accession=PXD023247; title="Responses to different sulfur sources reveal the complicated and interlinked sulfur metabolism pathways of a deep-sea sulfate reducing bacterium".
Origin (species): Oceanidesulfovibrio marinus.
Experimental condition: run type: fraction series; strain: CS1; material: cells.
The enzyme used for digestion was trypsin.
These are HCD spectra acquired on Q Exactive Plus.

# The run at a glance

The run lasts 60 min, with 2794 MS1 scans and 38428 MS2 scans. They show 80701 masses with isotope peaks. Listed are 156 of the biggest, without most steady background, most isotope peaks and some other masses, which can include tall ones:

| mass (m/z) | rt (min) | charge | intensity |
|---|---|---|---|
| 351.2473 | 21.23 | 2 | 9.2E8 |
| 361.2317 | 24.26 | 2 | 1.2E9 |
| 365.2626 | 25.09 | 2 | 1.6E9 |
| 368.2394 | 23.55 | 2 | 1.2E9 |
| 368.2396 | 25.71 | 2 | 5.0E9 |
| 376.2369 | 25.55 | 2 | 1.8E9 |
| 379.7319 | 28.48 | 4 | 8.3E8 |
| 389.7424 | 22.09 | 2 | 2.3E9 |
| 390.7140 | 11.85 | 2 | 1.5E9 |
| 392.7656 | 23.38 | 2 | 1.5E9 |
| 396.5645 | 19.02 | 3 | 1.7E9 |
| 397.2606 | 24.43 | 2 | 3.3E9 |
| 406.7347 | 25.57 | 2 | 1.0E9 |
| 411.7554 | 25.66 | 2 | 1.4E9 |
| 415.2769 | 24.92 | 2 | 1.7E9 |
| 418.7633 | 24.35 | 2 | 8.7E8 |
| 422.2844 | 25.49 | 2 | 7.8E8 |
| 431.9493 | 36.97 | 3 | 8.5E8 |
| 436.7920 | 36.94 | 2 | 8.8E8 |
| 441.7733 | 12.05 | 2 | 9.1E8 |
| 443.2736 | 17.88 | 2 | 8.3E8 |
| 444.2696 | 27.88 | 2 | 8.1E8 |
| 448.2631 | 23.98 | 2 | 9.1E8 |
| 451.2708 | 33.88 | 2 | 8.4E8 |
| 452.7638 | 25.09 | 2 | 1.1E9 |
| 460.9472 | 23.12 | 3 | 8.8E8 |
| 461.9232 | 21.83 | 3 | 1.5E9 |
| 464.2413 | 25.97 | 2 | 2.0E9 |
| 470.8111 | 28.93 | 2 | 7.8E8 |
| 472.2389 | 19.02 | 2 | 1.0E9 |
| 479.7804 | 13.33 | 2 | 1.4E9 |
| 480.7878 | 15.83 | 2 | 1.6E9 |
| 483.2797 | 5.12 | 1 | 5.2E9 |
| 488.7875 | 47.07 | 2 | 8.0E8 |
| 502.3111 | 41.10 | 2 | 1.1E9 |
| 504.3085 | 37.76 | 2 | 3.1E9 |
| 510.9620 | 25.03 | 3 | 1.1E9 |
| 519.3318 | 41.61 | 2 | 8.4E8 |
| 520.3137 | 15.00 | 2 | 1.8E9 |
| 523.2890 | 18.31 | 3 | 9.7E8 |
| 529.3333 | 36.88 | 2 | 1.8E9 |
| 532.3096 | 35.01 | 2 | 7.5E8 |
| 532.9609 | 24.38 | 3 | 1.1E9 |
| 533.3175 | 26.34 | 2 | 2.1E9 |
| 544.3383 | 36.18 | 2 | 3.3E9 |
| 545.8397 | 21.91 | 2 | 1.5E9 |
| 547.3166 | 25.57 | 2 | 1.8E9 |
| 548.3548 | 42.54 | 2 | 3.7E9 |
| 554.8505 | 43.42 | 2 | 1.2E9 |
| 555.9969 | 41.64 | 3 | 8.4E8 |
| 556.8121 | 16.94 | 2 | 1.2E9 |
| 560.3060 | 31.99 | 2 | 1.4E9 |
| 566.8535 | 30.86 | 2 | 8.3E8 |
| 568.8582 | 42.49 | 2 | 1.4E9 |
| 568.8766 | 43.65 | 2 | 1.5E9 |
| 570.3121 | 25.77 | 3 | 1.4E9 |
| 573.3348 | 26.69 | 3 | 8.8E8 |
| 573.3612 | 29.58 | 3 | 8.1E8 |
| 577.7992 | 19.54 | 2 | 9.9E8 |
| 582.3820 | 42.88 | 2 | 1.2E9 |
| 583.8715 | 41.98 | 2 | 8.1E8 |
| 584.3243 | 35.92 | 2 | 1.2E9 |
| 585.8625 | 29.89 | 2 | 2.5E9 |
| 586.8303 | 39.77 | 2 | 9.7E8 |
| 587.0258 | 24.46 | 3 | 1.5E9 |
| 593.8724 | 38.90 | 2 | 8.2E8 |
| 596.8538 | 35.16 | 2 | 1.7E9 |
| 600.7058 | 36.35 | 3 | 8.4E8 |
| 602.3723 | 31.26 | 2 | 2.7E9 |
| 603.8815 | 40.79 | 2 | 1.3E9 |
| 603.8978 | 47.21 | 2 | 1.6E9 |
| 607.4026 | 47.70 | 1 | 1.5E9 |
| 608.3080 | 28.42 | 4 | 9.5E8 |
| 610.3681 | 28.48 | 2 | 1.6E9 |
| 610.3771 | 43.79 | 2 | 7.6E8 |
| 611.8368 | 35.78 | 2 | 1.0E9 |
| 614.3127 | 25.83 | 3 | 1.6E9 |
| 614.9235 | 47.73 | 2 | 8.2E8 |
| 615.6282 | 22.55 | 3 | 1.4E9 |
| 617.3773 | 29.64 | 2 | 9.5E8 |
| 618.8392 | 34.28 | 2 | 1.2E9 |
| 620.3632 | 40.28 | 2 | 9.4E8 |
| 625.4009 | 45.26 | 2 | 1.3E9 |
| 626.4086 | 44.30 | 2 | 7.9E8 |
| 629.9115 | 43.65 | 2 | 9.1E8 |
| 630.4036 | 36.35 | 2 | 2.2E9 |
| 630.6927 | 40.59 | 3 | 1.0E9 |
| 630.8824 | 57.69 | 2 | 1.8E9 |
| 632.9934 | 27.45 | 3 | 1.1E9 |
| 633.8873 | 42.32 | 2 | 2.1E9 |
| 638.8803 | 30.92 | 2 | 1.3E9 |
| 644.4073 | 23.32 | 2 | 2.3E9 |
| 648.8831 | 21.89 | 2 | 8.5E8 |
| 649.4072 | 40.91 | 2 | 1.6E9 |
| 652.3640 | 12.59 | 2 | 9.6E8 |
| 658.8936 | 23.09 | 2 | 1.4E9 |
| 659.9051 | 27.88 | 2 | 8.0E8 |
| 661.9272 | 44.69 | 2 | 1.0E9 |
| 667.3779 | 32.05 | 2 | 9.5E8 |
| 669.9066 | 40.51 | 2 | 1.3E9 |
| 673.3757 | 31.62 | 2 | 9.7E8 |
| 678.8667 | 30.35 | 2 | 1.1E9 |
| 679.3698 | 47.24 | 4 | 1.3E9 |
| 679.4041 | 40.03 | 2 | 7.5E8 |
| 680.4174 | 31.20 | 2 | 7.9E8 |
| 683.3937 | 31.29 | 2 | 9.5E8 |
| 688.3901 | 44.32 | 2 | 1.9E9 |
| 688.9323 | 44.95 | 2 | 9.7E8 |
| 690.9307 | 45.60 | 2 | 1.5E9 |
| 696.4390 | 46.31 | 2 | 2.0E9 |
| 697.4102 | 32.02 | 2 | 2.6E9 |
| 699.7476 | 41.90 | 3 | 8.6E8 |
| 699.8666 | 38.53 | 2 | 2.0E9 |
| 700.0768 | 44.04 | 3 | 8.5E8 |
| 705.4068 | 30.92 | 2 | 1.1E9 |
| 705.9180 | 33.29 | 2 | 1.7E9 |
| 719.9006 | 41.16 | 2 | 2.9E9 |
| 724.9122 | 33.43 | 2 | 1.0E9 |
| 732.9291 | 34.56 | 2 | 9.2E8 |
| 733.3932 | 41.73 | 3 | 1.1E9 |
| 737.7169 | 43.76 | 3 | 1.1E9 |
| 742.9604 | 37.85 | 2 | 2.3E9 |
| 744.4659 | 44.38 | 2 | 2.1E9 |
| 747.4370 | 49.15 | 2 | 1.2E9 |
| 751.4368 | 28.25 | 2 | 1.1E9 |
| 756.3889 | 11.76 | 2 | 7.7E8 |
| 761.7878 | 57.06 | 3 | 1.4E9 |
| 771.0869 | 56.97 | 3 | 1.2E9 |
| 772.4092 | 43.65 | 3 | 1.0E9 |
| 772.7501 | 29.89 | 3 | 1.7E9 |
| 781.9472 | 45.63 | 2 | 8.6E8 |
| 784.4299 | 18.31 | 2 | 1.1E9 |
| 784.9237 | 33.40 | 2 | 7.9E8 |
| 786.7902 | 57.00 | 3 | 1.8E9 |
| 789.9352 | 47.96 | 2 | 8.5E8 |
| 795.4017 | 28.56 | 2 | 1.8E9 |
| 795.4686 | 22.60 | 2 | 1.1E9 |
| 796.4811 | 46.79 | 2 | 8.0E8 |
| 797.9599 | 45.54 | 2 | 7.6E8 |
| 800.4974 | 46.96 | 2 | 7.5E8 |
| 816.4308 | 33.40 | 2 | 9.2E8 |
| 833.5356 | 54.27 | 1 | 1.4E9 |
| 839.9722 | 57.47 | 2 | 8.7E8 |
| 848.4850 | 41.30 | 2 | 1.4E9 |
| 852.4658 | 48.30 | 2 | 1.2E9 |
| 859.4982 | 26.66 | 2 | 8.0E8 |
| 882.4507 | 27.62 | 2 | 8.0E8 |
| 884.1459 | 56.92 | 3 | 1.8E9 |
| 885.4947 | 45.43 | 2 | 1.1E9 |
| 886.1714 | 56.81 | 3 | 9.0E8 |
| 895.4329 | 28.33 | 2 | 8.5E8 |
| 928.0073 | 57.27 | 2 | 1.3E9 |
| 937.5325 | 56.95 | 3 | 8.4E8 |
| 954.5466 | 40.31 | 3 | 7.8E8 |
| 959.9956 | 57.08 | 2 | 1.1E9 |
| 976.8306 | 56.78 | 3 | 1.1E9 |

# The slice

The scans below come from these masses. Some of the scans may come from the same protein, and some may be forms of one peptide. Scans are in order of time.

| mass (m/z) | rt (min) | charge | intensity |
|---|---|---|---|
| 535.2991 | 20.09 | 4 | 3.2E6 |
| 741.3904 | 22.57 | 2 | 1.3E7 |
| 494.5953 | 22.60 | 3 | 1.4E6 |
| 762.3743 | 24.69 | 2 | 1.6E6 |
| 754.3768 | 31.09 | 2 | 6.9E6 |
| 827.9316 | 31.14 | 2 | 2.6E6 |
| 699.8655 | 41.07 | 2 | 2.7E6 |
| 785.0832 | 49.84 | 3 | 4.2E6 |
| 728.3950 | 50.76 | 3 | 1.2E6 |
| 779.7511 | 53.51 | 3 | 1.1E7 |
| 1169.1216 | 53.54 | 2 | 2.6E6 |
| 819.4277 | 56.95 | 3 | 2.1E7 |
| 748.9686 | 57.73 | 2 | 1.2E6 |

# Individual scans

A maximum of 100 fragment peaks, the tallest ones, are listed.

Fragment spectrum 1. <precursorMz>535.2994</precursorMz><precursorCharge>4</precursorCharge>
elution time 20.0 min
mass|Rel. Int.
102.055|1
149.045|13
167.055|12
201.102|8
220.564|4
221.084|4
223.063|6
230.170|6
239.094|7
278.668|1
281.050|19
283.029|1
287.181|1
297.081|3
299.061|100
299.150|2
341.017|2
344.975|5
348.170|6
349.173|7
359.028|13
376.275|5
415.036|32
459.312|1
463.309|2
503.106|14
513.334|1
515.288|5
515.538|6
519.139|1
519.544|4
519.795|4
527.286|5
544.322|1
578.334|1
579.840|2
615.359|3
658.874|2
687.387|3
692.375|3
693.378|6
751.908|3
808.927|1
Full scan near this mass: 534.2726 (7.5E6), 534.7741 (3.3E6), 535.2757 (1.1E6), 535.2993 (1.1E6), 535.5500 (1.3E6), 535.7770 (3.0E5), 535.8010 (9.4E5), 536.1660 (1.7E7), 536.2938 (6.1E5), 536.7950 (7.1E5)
What it could be: no peptide assigned

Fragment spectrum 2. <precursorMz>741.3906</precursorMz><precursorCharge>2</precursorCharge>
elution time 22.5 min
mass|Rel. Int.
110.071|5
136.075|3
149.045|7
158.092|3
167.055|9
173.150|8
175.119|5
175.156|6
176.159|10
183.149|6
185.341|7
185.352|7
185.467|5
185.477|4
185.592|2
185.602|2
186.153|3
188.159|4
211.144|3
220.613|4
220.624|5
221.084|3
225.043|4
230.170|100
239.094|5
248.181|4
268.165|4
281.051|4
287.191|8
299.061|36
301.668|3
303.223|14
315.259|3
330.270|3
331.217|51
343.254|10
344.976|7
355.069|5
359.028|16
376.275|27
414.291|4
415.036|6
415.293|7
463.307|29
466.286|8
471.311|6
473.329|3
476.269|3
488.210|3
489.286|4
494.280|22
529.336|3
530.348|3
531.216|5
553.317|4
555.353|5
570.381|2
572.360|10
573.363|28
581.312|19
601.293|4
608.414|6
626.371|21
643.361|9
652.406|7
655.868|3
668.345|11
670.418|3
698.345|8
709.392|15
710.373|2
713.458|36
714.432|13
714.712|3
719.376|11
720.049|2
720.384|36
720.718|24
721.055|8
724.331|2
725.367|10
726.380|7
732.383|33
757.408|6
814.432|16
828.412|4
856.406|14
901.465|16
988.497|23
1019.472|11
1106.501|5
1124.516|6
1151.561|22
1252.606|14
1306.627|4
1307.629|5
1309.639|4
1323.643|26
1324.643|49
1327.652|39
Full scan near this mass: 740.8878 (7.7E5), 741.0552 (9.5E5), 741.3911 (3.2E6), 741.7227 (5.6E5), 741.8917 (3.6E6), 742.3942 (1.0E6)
What it could be:
1. (+229.16)-TYSSGMYSK(+229.16): secure
Fragment ions: 376.275 [y1+] | 463.307 [y2+] | 626.371 [y3+] | 757.408 [y4+] | 814.432 [y5+] | 901.465 [y6+] | 988.497 [y7+] | 1151.561 [y8+] | 331.217 [b1+] | 494.280 [b2+] | 581.312 [b3+] | 668.345 [b4+] | 725.367 [b5+] | 856.406 [b6+] | 1019.472 [b7+] | 1106.501 [b8+] | 476.269 [b2-H2O+] | 303.223 [a1+] | 466.286 [a2+] | 553.317 [a3+] | 828.412 [a6+] | 732.383 [prec-H2O++] | 136.075 [immonium Y] | 230.170 [whole tag]

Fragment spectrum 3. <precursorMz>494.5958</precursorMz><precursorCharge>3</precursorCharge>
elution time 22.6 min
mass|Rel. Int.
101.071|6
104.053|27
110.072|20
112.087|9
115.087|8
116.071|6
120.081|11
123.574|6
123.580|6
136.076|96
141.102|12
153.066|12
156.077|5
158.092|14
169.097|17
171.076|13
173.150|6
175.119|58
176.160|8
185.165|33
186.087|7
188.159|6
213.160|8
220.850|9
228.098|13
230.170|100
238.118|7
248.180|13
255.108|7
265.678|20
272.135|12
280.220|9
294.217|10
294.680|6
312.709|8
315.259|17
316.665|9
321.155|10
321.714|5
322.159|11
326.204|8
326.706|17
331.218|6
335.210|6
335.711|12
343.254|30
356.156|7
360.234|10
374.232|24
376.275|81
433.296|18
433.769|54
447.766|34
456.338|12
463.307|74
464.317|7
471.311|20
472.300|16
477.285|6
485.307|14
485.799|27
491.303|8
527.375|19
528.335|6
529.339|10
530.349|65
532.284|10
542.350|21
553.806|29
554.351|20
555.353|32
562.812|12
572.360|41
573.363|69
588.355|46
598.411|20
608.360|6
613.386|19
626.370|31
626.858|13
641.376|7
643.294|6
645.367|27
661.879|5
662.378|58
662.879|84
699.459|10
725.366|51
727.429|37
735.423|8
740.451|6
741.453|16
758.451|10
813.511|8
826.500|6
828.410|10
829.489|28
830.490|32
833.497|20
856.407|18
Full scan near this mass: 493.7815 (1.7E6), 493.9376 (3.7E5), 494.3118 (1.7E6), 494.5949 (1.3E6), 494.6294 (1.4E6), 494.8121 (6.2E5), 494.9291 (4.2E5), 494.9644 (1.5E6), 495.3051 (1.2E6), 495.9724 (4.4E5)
The same neutral mass as scan 2, at another charge and at about the same time. The peaks in common include scan 2's b1+, b5+, b6+, y1+, y2+ and y3+.
What it could be:
1. (+229.16)-TYSSGMYSK(+229.16): probable
Fragment ions: 376.275 [y1+] | 463.307 [y2+] | 626.370 [y3+] | 331.218 [b1+] | 725.366 [b5+] | 856.407 [b6+] | 608.360 [y3-H2O+] | 828.410 [a6+] | 104.053 [immonium M] | 136.076 [immonium Y] | 230.170 [whole tag]
Further peaks fit a co-eluting peptide: (+229.16)-LIAATNR, 2+, precursor 494.31. Ions: 175.119 [y1+] | 456.338 [b2+] | 527.375 [b3+] | 532.284 [y5+] | 598.411 [b4+] | 645.367 [y6+] | 699.459 [b5+]

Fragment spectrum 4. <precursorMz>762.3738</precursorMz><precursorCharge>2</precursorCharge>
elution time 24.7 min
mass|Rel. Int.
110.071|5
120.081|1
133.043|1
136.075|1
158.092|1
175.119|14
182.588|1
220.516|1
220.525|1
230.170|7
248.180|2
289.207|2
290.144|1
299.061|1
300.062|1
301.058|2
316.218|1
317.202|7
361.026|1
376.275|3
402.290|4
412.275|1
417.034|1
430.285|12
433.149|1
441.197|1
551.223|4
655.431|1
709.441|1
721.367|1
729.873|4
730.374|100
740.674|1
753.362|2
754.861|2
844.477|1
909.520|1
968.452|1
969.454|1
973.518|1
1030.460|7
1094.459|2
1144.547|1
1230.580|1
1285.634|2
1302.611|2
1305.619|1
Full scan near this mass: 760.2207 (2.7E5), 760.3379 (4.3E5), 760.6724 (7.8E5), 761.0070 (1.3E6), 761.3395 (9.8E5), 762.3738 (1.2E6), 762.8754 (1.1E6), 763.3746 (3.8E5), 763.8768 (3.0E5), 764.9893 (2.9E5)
What it could be:
1. (+229.16)-SLPM(+15.99)VAETC(+57.02)DR: secure
Fragment ions: 175.119 [y1+] | 290.144 [y2+] | 551.223 [y4+] | 1094.459 [y9+] | 317.202 [b1+] | 430.285 [b2+] | 844.477 [b6+] | 973.518 [b7+] | 158.092 [y1-NH3+] | 433.149 [y3-NH3+] | 1030.460 [y9-CH4SO+] | 412.275 [b2-H2O+] | 709.441 [b5-CH4SO+] | 909.520 [b7-CH4SO+] | 1285.634 [b10-CH4SO+] | 289.207 [a1+] | 402.290 [a2+] | 730.374 [prec-CH4SO++] | 753.362 [prec-H2O++] | 133.043 [immonium C(cam)] | 230.170 [whole tag]

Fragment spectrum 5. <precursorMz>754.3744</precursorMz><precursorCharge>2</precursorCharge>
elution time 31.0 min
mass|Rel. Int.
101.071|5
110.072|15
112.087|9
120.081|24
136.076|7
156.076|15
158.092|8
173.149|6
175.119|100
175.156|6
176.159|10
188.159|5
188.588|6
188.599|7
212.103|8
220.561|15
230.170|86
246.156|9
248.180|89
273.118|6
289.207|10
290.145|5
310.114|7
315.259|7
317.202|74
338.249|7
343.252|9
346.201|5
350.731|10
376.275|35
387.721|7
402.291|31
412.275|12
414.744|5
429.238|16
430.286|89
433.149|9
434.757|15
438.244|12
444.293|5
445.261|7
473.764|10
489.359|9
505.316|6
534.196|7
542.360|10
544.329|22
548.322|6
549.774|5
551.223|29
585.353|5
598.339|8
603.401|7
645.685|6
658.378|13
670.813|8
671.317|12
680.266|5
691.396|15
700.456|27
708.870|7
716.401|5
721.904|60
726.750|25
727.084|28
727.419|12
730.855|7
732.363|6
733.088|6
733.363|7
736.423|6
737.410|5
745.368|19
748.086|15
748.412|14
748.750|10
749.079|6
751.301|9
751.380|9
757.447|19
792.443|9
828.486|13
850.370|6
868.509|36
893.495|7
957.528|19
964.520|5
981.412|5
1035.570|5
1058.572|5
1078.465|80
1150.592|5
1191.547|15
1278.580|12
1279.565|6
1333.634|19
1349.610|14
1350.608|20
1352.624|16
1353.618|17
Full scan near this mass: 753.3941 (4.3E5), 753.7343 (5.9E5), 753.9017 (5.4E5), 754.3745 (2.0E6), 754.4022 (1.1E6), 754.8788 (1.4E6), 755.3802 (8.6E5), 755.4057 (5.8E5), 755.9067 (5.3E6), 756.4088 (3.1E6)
Relative to scan 4, the neutral mass is about 16.00 Da lighter. The peaks in common include scan 4's b1+, b2+, y1+, y2+ and y4+. Moved by the same mass: that scan's b6+ to 828.486, b7+ to 957.528, y9+ to 1078.465.
What it could be:
1. (+229.16)-SLPMVAETC(+57.02)DR: secure
Fragment ions: 175.119 [y1+] | 290.145 [y2+] | 551.223 [y4+] | 680.266 [y5+] | 751.301 [y6+] | 850.370 [y7+] | 981.412 [y8+] | 1078.465 [y9+] | 1191.547 [y10+] | 317.202 [b1+] | 430.286 [b2+] | 658.378 [b4+] | 757.447 [b5+] | 828.486 [b6+] | 957.528 [b7+] | 1058.572 [b8+] | 1333.634 [b10+] | 158.092 [y1-NH3+] | 273.118 [y2-NH3+] | 433.149 [y3-NH3+] | 534.196 [y4-NH3+] | 412.275 [b2-H2O+] | 289.207 [a1+] | 402.291 [a2+] | 745.368 [prec-H2O++] | 112.087 [immonium R-NH3] | 230.170 [whole tag]

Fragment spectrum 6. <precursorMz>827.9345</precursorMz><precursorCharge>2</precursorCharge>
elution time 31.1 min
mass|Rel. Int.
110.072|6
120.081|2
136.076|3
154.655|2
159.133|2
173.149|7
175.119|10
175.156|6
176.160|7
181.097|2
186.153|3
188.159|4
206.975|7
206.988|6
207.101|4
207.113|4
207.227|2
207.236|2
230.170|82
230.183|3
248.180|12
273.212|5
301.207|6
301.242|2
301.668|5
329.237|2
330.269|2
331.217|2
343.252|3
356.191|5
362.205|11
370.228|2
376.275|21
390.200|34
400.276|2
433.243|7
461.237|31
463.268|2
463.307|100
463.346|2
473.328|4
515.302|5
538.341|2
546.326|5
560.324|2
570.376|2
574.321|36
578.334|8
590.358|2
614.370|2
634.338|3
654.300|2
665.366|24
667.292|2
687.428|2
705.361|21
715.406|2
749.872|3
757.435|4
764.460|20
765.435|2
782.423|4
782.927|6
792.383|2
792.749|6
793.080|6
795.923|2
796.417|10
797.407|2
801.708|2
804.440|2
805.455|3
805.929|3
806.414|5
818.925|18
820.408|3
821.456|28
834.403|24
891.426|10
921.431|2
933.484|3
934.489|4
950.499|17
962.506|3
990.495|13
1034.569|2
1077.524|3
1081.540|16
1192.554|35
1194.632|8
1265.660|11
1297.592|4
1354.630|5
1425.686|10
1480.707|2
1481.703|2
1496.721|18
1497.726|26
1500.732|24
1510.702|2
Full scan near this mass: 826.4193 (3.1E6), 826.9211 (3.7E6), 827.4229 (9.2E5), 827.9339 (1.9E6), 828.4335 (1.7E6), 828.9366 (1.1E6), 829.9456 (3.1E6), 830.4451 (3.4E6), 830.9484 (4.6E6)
What it could be:
1. (+229.16)-C(+57.02)ALMEGVSDSK(+229.16): secure
Fragment ions: 376.275 [y1+] | 463.307 [y2+] | 578.334 [y3+] | 665.366 [y4+] | 821.456 [y6+] | 950.499 [y7+] | 1081.540 [y8+] | 1194.632 [y9+] | 1265.660 [y10+] | 390.200 [b1+] | 461.237 [b2+] | 574.321 [b3+] | 705.361 [b4+] | 834.403 [b5+] | 891.426 [b6+] | 990.495 [b7+] | 1077.524 [b8+] | 1192.554 [b9+] | 560.324 [y3-H2O+] | 362.205 [a1+] | 433.243 [a2+] | 546.326 [a3+] | 806.414 [a5+] | 818.925 [prec-H2O++] | 230.170 [whole tag]

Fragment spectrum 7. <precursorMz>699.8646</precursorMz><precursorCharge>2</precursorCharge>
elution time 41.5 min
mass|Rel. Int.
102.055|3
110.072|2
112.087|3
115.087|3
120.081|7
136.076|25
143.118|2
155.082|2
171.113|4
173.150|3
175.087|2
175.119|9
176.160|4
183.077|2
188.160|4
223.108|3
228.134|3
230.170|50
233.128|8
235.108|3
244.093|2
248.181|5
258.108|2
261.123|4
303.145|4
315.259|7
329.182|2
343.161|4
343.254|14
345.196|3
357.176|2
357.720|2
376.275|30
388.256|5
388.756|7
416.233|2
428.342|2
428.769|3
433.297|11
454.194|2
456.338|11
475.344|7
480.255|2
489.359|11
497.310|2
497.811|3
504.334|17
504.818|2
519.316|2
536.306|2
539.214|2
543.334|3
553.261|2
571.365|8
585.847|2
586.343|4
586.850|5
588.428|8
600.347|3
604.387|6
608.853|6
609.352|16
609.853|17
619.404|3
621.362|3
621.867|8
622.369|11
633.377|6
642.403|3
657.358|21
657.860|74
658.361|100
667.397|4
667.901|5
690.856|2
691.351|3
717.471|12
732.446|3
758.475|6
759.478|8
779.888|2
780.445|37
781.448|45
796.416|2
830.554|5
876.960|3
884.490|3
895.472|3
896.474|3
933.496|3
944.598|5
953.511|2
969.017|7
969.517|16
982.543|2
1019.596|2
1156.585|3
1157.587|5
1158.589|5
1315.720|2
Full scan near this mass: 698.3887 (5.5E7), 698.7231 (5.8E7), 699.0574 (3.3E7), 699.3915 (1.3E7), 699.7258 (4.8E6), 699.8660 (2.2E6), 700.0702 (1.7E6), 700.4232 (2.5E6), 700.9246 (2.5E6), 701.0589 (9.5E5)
What it could be: not identified

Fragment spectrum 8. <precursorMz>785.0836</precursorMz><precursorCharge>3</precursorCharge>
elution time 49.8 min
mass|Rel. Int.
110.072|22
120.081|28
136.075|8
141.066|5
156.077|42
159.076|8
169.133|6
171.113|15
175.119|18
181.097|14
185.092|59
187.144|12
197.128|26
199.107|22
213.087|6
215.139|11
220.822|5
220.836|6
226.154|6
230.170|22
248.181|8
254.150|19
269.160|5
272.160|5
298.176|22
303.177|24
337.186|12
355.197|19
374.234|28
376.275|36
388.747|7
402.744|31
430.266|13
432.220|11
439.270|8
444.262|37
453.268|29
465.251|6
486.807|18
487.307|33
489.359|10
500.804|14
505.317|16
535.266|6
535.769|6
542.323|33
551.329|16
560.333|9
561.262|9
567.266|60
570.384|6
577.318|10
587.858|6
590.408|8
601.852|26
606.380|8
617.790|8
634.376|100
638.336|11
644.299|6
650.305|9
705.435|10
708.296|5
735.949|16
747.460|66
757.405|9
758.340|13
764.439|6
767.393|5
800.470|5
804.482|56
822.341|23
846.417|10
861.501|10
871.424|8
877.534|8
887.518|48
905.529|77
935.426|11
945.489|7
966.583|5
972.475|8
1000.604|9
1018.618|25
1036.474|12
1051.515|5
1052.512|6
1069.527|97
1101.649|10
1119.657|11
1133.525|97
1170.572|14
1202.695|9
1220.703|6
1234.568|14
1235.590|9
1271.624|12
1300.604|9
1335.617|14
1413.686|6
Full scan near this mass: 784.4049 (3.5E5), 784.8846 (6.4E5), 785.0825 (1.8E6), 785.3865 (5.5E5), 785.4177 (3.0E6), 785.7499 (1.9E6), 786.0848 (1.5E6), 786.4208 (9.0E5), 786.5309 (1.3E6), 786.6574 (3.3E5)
What it could be:
1. (+229.16)-GSLFLGTLTTPTINM(+15.99)EEGAR: secure
Fragment ions: 175.119 [y1+] | 303.177 [y3+] | 432.220 [y4+] | 561.262 [y5+] | 708.296 [y6+] | 822.341 [y7+] | 935.426 [y8+] | 1036.474 [y9+] | 1133.525 [y10+] | 567.266 [y10++] | 1234.568 [y11+] | 617.790 [y11++] | 1335.617 [y12+] | 487.307 [b3+] | 634.376 [b4+] | 747.460 [b5+] | 804.482 [b6+] | 905.529 [b7+] | 1018.618 [b8+] | 1119.657 [b9+] | 1220.703 [b10+] | 644.299 [y6-CH4SO+] | 758.340 [y7-CH4SO+] | 871.424 [y8-CH4SO+] | 972.475 [y9-CH4SO+] | 1069.527 [y10-CH4SO+] | 535.266 [y10-CH4SO++] | 1170.572 [y11-CH4SO+] | 1271.624 [y12-CH4SO+] | 887.518 [b7-H2O+] | 1000.604 [b8-H2O+] | 1101.649 [b9-H2O+] | 1202.695 [b10-H2O+] | 606.380 [a4+] | 877.534 [a7+] | 141.066 [int GT-H2O] | 159.076 [int GT] | 171.113 [int LG] | 181.097 [int TP-H2O] | 187.144 [int TL-CO] | 197.128 [int TL-H2O] | 199.107 [int TP] | 215.139 [int TL] | 254.150 [int LGT-H2O] | 272.160 [int LGT] | 120.081 [immonium F] | 230.170 [whole tag] | 535.769 [y10-CH4SO++ isotope]

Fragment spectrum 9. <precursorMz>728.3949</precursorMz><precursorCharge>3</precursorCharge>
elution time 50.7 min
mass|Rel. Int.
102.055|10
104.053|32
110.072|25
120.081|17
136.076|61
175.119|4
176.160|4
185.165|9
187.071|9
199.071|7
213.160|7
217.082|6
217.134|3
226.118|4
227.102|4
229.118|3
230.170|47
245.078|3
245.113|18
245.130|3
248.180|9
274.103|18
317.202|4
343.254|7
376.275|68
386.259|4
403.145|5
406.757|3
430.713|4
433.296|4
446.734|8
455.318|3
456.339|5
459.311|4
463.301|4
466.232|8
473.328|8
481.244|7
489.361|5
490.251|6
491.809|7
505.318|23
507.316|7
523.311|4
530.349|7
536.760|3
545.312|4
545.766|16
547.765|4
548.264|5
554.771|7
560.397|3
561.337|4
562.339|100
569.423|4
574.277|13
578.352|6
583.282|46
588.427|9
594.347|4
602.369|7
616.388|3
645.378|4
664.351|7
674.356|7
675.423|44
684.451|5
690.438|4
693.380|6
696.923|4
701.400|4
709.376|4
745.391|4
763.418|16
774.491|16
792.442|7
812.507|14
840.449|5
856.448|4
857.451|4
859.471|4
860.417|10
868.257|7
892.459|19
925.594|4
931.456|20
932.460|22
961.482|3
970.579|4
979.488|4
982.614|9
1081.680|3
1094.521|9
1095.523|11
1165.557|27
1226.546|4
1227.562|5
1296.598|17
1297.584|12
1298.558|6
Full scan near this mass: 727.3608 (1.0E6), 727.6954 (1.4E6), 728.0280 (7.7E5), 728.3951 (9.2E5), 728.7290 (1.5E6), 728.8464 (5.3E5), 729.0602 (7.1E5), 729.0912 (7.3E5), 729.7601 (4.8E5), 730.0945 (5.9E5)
What it could be:
1. (+229.16)-FEGTVESEGMLVLGEK(+229.16): secure
Fragment ions: 376.275 [y1+] | 505.318 [y2+] | 562.339 [y3+] | 675.423 [y4+] | 774.491 [y5+] | 664.351 [b4+] | 763.418 [b5+] | 892.459 [b6+] | 979.488 [b7+] | 1165.557 [b9+] | 1296.598 [b10+] | 545.312 [y3-NH3+] | 961.482 [b7-H2O+] | 274.103 [int SEG] | 403.145 [int ESEG] | 102.055 [immonium E] | 104.053 [immonium M] | 120.081 [immonium F] | 230.170 [whole tag]
Further peaks fit a co-eluting peptide: (+229.16)-LSDEADAYM(+15.99)VFDAMK(+229.16), 3+, precursor 727.36. Ions: 507.316 [y2+] | 578.352 [y3+] | 674.356 [b4+] | 693.380 [y4+] | 745.391 [b5+] | 840.449 [y5+] | 860.417 [b6+] | 931.456 [b7+] | 1094.521 [b8+]

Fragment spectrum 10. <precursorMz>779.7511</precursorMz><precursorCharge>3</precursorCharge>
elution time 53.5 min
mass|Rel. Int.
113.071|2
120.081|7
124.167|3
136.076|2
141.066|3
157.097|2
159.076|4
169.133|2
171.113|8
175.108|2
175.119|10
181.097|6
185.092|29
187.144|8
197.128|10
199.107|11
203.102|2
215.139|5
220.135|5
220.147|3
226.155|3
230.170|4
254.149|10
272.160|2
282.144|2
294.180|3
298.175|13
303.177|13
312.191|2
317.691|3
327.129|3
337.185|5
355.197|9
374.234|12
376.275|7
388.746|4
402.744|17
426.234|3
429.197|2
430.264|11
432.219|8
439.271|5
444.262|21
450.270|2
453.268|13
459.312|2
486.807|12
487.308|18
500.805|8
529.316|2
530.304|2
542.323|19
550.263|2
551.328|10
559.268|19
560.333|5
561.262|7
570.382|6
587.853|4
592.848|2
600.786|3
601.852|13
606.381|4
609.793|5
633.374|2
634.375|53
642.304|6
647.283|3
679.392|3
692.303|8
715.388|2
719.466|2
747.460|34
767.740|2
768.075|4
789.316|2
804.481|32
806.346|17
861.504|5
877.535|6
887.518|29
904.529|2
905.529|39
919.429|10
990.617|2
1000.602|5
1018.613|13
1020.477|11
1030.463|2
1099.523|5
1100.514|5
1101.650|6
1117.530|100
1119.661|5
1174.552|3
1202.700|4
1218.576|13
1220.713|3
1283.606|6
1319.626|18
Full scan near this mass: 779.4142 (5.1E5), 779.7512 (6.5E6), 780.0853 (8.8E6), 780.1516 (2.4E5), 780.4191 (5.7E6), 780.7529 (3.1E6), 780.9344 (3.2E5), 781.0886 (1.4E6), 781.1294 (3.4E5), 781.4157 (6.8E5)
Against scan 8, this peptide measures about 16.00 Da lighter. Recurring here: scan 8's b7+, b8+, b9+, b10+, y1+, y3+, y4+ and y5+. Shifted by that mass: that scan's y6+ to 692.303, y7+ to 806.346, y8+ to 919.429, y9+ to 1020.477, y10+ to 1117.530.
What it could be:
1. (+229.16)-GSLFLGTLTTPTINMEEGAR: secure
Fragment ions: 175.119 [y1+] | 303.177 [y3+] | 432.219 [y4+] | 561.262 [y5+] | 692.303 [y6+] | 806.346 [y7+] | 919.429 [y8+] | 1020.477 [y9+] | 1117.530 [y10+] | 559.268 [y10++] | 1218.576 [y11+] | 609.793 [y11++] | 1319.626 [y12+] | 487.308 [b3+] | 634.375 [b4+] | 747.460 [b5+] | 804.481 [b6+] | 905.529 [b7+] | 1018.613 [b8+] | 1119.661 [b9+] | 1220.713 [b10+] | 789.316 [y7-NH3+] | 1099.523 [y10-H2O+] | 550.263 [y10-H2O++] | 600.786 [y11-H2O++] | 887.518 [b7-H2O+] | 1000.602 [b8-H2O+] | 1101.650 [b9-H2O+] | 1202.700 [b10-H2O+] | 459.312 [a3+] | 606.381 [a4+] | 719.466 [a5+] | 877.535 [a7+] | 990.617 [a8+] | 141.066 [int GT-H2O] | 159.076 [int GT] | 171.113 [int LG] | 175.108 [int TT-CO] | 181.097 [int TP-H2O] | 185.092 [int TT-H2O] | 187.144 [int TL-CO] | 197.128 [int TL-H2O] | 199.107 [int TP] | 203.102 [int TT] | 215.139 [int TL] | 254.149 [int LGT-H2O] | 272.160 [int LGT] | 294.180 [int PTI-H2O] | 312.191 [int PTI] | 426.234 [int PTIN] | 120.081 [immonium F] | 230.170 [whole tag]

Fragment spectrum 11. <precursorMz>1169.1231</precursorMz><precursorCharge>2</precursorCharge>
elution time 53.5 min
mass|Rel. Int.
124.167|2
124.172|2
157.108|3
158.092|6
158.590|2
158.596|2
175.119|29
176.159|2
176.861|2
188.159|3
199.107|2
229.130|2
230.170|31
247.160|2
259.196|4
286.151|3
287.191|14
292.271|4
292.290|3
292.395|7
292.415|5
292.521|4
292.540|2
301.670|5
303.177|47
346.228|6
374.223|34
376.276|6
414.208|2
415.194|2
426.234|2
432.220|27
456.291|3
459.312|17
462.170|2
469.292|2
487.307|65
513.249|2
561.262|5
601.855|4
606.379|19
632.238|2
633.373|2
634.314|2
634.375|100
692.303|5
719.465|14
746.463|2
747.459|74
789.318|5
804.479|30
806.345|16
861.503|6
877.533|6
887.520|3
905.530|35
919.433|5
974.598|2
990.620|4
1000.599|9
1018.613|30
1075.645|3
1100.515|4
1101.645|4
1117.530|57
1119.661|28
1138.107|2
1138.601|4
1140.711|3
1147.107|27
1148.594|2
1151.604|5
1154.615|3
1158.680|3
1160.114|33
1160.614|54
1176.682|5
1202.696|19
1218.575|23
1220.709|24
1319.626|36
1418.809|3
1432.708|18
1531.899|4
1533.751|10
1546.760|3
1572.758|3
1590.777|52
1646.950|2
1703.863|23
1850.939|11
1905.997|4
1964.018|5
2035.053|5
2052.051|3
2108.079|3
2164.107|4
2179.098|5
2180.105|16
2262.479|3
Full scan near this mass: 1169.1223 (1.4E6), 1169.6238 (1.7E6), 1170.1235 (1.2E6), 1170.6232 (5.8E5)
The same neutral mass as scan 10, at another charge and at about the same time. Shared peaks include that scan's y4+, y5+, y6+, y7+, y8+, y10+, y11+ and y12+.
What it could be:
1. (+229.16)-GSLFLGTLTTPTINMEEGAR: secure
Fragment ions: 175.119 [y1+] | 303.177 [y3+] | 432.220 [y4+] | 561.262 [y5+] | 692.303 [y6+] | 806.345 [y7+] | 919.433 [y8+] | 1117.530 [y10+] | 1218.575 [y11+] | 1319.626 [y12+] | 1432.708 [y13+] | 1533.751 [y14+] | 1590.777 [y15+] | 1703.863 [y16+] | 1850.939 [y17+] | 1964.018 [y18+] | 287.191 [b1+] | 374.223 [b2+] | 487.307 [b3+] | 634.375 [b4+] | 747.459 [b5+] | 804.479 [b6+] | 905.530 [b7+] | 1018.613 [b8+] | 1119.661 [b9+] | 1220.709 [b10+] | 1418.809 [b12+] | 1531.899 [b13+] | 2035.053 [b17+] | 157.108 [y1-H2O+] | 158.092 [y1-NH3+] | 229.130 [y2-NH3+] | 286.151 [y3-NH3+] | 414.208 [y4-H2O+] | 415.194 [y4-NH3+] | 789.318 [y7-NH3+] | 1572.758 [y15-H2O+] | 469.292 [b3-H2O+] | 887.520 [b7-H2O+] | 1000.599 [b8-H2O+] | 1101.645 [b9-H2O+] | 1202.696 [b10-H2O+] | 259.196 [a1+] | 346.228 [a2+] | 459.312 [a3+] | 606.379 [a4+] | 719.465 [a5+] | 877.533 [a7+] | 990.620 [a8+] | 1160.114 [prec-H2O++] | 1160.614 [prec-NH3++] | 199.107 [int TP] | 426.234 [int PTIN] | 230.170 [whole tag]

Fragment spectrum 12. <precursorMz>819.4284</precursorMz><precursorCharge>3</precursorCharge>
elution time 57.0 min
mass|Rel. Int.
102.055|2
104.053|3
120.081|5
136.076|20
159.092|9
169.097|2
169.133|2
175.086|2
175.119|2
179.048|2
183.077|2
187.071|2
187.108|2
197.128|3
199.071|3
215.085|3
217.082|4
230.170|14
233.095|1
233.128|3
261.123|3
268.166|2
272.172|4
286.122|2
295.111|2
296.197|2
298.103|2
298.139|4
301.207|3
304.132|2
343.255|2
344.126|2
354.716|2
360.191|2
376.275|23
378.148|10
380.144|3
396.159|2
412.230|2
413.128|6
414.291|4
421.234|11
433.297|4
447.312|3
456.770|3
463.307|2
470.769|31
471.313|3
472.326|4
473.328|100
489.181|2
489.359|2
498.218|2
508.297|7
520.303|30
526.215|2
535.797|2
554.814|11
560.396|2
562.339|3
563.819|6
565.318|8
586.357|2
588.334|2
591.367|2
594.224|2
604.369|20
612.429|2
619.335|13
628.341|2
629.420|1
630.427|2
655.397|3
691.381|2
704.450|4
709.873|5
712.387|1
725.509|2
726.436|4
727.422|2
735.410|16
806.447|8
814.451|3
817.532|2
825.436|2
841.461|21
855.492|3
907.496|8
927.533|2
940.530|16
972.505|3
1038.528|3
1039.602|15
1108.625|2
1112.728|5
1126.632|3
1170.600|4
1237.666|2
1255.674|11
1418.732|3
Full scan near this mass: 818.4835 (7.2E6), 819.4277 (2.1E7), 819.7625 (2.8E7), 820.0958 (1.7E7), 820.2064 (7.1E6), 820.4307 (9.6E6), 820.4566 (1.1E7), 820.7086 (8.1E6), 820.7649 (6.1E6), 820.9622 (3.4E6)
What it could be:
1. (+229.16)-ALGPSADVVSEYMTAMMPK(+229.16): secure
Fragment ions: 376.275 [y1+] | 473.328 [y2+] | 604.369 [y3+] | 735.410 [y4+] | 806.447 [y5+] | 907.496 [y6+] | 1038.528 [y7+] | 301.207 [b1+] | 414.291 [b2+] | 471.313 [b3+] | 655.397 [b5+] | 726.436 [b6+] | 841.461 [b7+] | 940.530 [b8+] | 1039.602 [b9+] | 1126.632 [b10+] | 1255.674 [b11+] | 1418.732 [b12+] | 586.357 [y3-H2O+] | 1108.625 [b10-H2O+] | 1237.666 [b11-H2O+] | 169.097 [int VS-H2O] | 187.071 [int AD] | 187.108 [int VS] | 199.071 [int SE-H2O] | 215.085 [int MT-H2O] | 217.082 [int SE] | 233.095 [int MT] | 268.166 [int LGP] | 286.122 [int MTA-H2O] | 295.111 [int YM] | 304.132 [int MTA] | 378.148 [int YMT-H2O] | 380.144 [int SEY] | 396.159 [int YMT] | 102.055 [immonium E] | 104.053 [immonium M] | 136.076 [immonium Y] | 230.170 [whole tag]

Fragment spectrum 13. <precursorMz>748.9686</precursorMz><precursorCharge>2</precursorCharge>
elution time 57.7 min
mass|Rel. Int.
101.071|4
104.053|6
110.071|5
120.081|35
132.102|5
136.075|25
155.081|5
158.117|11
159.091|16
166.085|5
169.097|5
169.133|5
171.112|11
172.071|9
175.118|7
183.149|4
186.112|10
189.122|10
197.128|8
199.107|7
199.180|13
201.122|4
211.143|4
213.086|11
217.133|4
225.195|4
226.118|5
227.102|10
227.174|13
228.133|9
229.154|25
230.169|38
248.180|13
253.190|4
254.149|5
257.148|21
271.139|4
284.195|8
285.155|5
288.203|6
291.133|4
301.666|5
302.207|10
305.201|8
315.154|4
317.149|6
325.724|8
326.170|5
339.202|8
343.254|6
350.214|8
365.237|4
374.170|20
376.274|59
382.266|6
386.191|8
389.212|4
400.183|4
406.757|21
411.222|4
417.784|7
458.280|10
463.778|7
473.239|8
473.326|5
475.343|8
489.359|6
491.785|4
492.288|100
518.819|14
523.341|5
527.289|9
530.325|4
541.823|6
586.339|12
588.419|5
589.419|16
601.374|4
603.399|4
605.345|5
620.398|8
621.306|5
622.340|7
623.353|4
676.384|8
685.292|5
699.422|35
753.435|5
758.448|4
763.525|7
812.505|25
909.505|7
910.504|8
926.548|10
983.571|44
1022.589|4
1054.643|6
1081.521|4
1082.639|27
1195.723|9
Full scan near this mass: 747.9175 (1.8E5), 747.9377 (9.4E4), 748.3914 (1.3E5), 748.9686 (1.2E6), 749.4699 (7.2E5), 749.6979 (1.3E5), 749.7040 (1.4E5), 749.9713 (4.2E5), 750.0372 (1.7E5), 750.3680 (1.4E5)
What it could be:
1. (+229.16)-ENILLNGVLLGL: secure
Fragment ions: 132.102 [y1+] | 189.122 [y2+] | 302.207 [y3+] | 586.339 [b3+] | 699.422 [b4+] | 812.505 [b5+] | 926.548 [b6+] | 983.571 [b7+] | 1082.639 [b8+] | 1195.723 [b9+] | 171.112 [y2-H2O+] | 284.195 [y3-H2O+] | 1054.643 [a8+] | 230.169 [whole tag]

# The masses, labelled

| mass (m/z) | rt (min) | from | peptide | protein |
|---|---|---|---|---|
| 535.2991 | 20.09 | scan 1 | unlabelled | - |
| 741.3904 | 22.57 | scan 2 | (+229.16)-TYSSGMYSK(+229.16) | ABC transporter domain-containing protein (A0A6P1ZLV0) |
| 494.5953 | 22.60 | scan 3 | (+229.16)-TYSSGMYSK(+229.16) | ABC transporter domain-containing protein (A0A6P1ZLV0) |
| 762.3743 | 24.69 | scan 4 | (+229.16)-SLPM(+15.99)VAETC(+57.02)DR | ABC transporter domain-containing protein (A0A6P1ZLV0) |
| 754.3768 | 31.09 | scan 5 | (+229.16)-SLPMVAETC(+57.02)DR | ABC transporter domain-containing protein (A0A6P1ZLV0) |
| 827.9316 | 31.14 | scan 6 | (+229.16)-C(+57.02)ALMEGVSDSK(+229.16) | ABC transporter domain-containing protein (A0A6P1ZLV0) |
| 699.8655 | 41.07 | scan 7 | unlabelled | - |
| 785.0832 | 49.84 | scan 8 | (+229.16)-GSLFLGTLTTPTINM(+15.99)EEGAR | Polymer-forming cytoskeletal protein (A0A6P1ZJG3) |
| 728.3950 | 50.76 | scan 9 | (+229.16)-FEGTVESEGMLVLGEK(+229.16) | Polymer-forming cytoskeletal protein (A0A6P1ZJG3) |
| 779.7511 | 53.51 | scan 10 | (+229.16)-GSLFLGTLTTPTINMEEGAR | Polymer-forming cytoskeletal protein (A0A6P1ZJG3) |
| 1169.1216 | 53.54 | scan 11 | (+229.16)-GSLFLGTLTTPTINMEEGAR | Polymer-forming cytoskeletal protein (A0A6P1ZJG3) |
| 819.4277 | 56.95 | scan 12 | (+229.16)-ALGPSADVVSEYMTAMMPK(+229.16) | ABC transporter domain-containing protein (A0A6P1ZLV0) |
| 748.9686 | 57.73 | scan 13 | (+229.16)-ENILLNGVLLGL | ABC transporter domain-containing protein (A0A6P1ZLV0) |

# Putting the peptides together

- Scans 2, 3, 4, 5, 6, 12 and 13: 5 peptides of ABC transporter domain-containing protein (DQK91_05370, A0A6P1ZLV0). These scans cover residues 111-122, 150-158, 210-220, 231-249 and 648-658 of its 770 residues.
- Scans 8, 9, 10 and 11: 2 peptides of Polymer-forming cytoskeletal protein (DQK91_09285, A0A6P1ZJG3). These scans cover residues 33-48 and 81-100 of its 139 residues.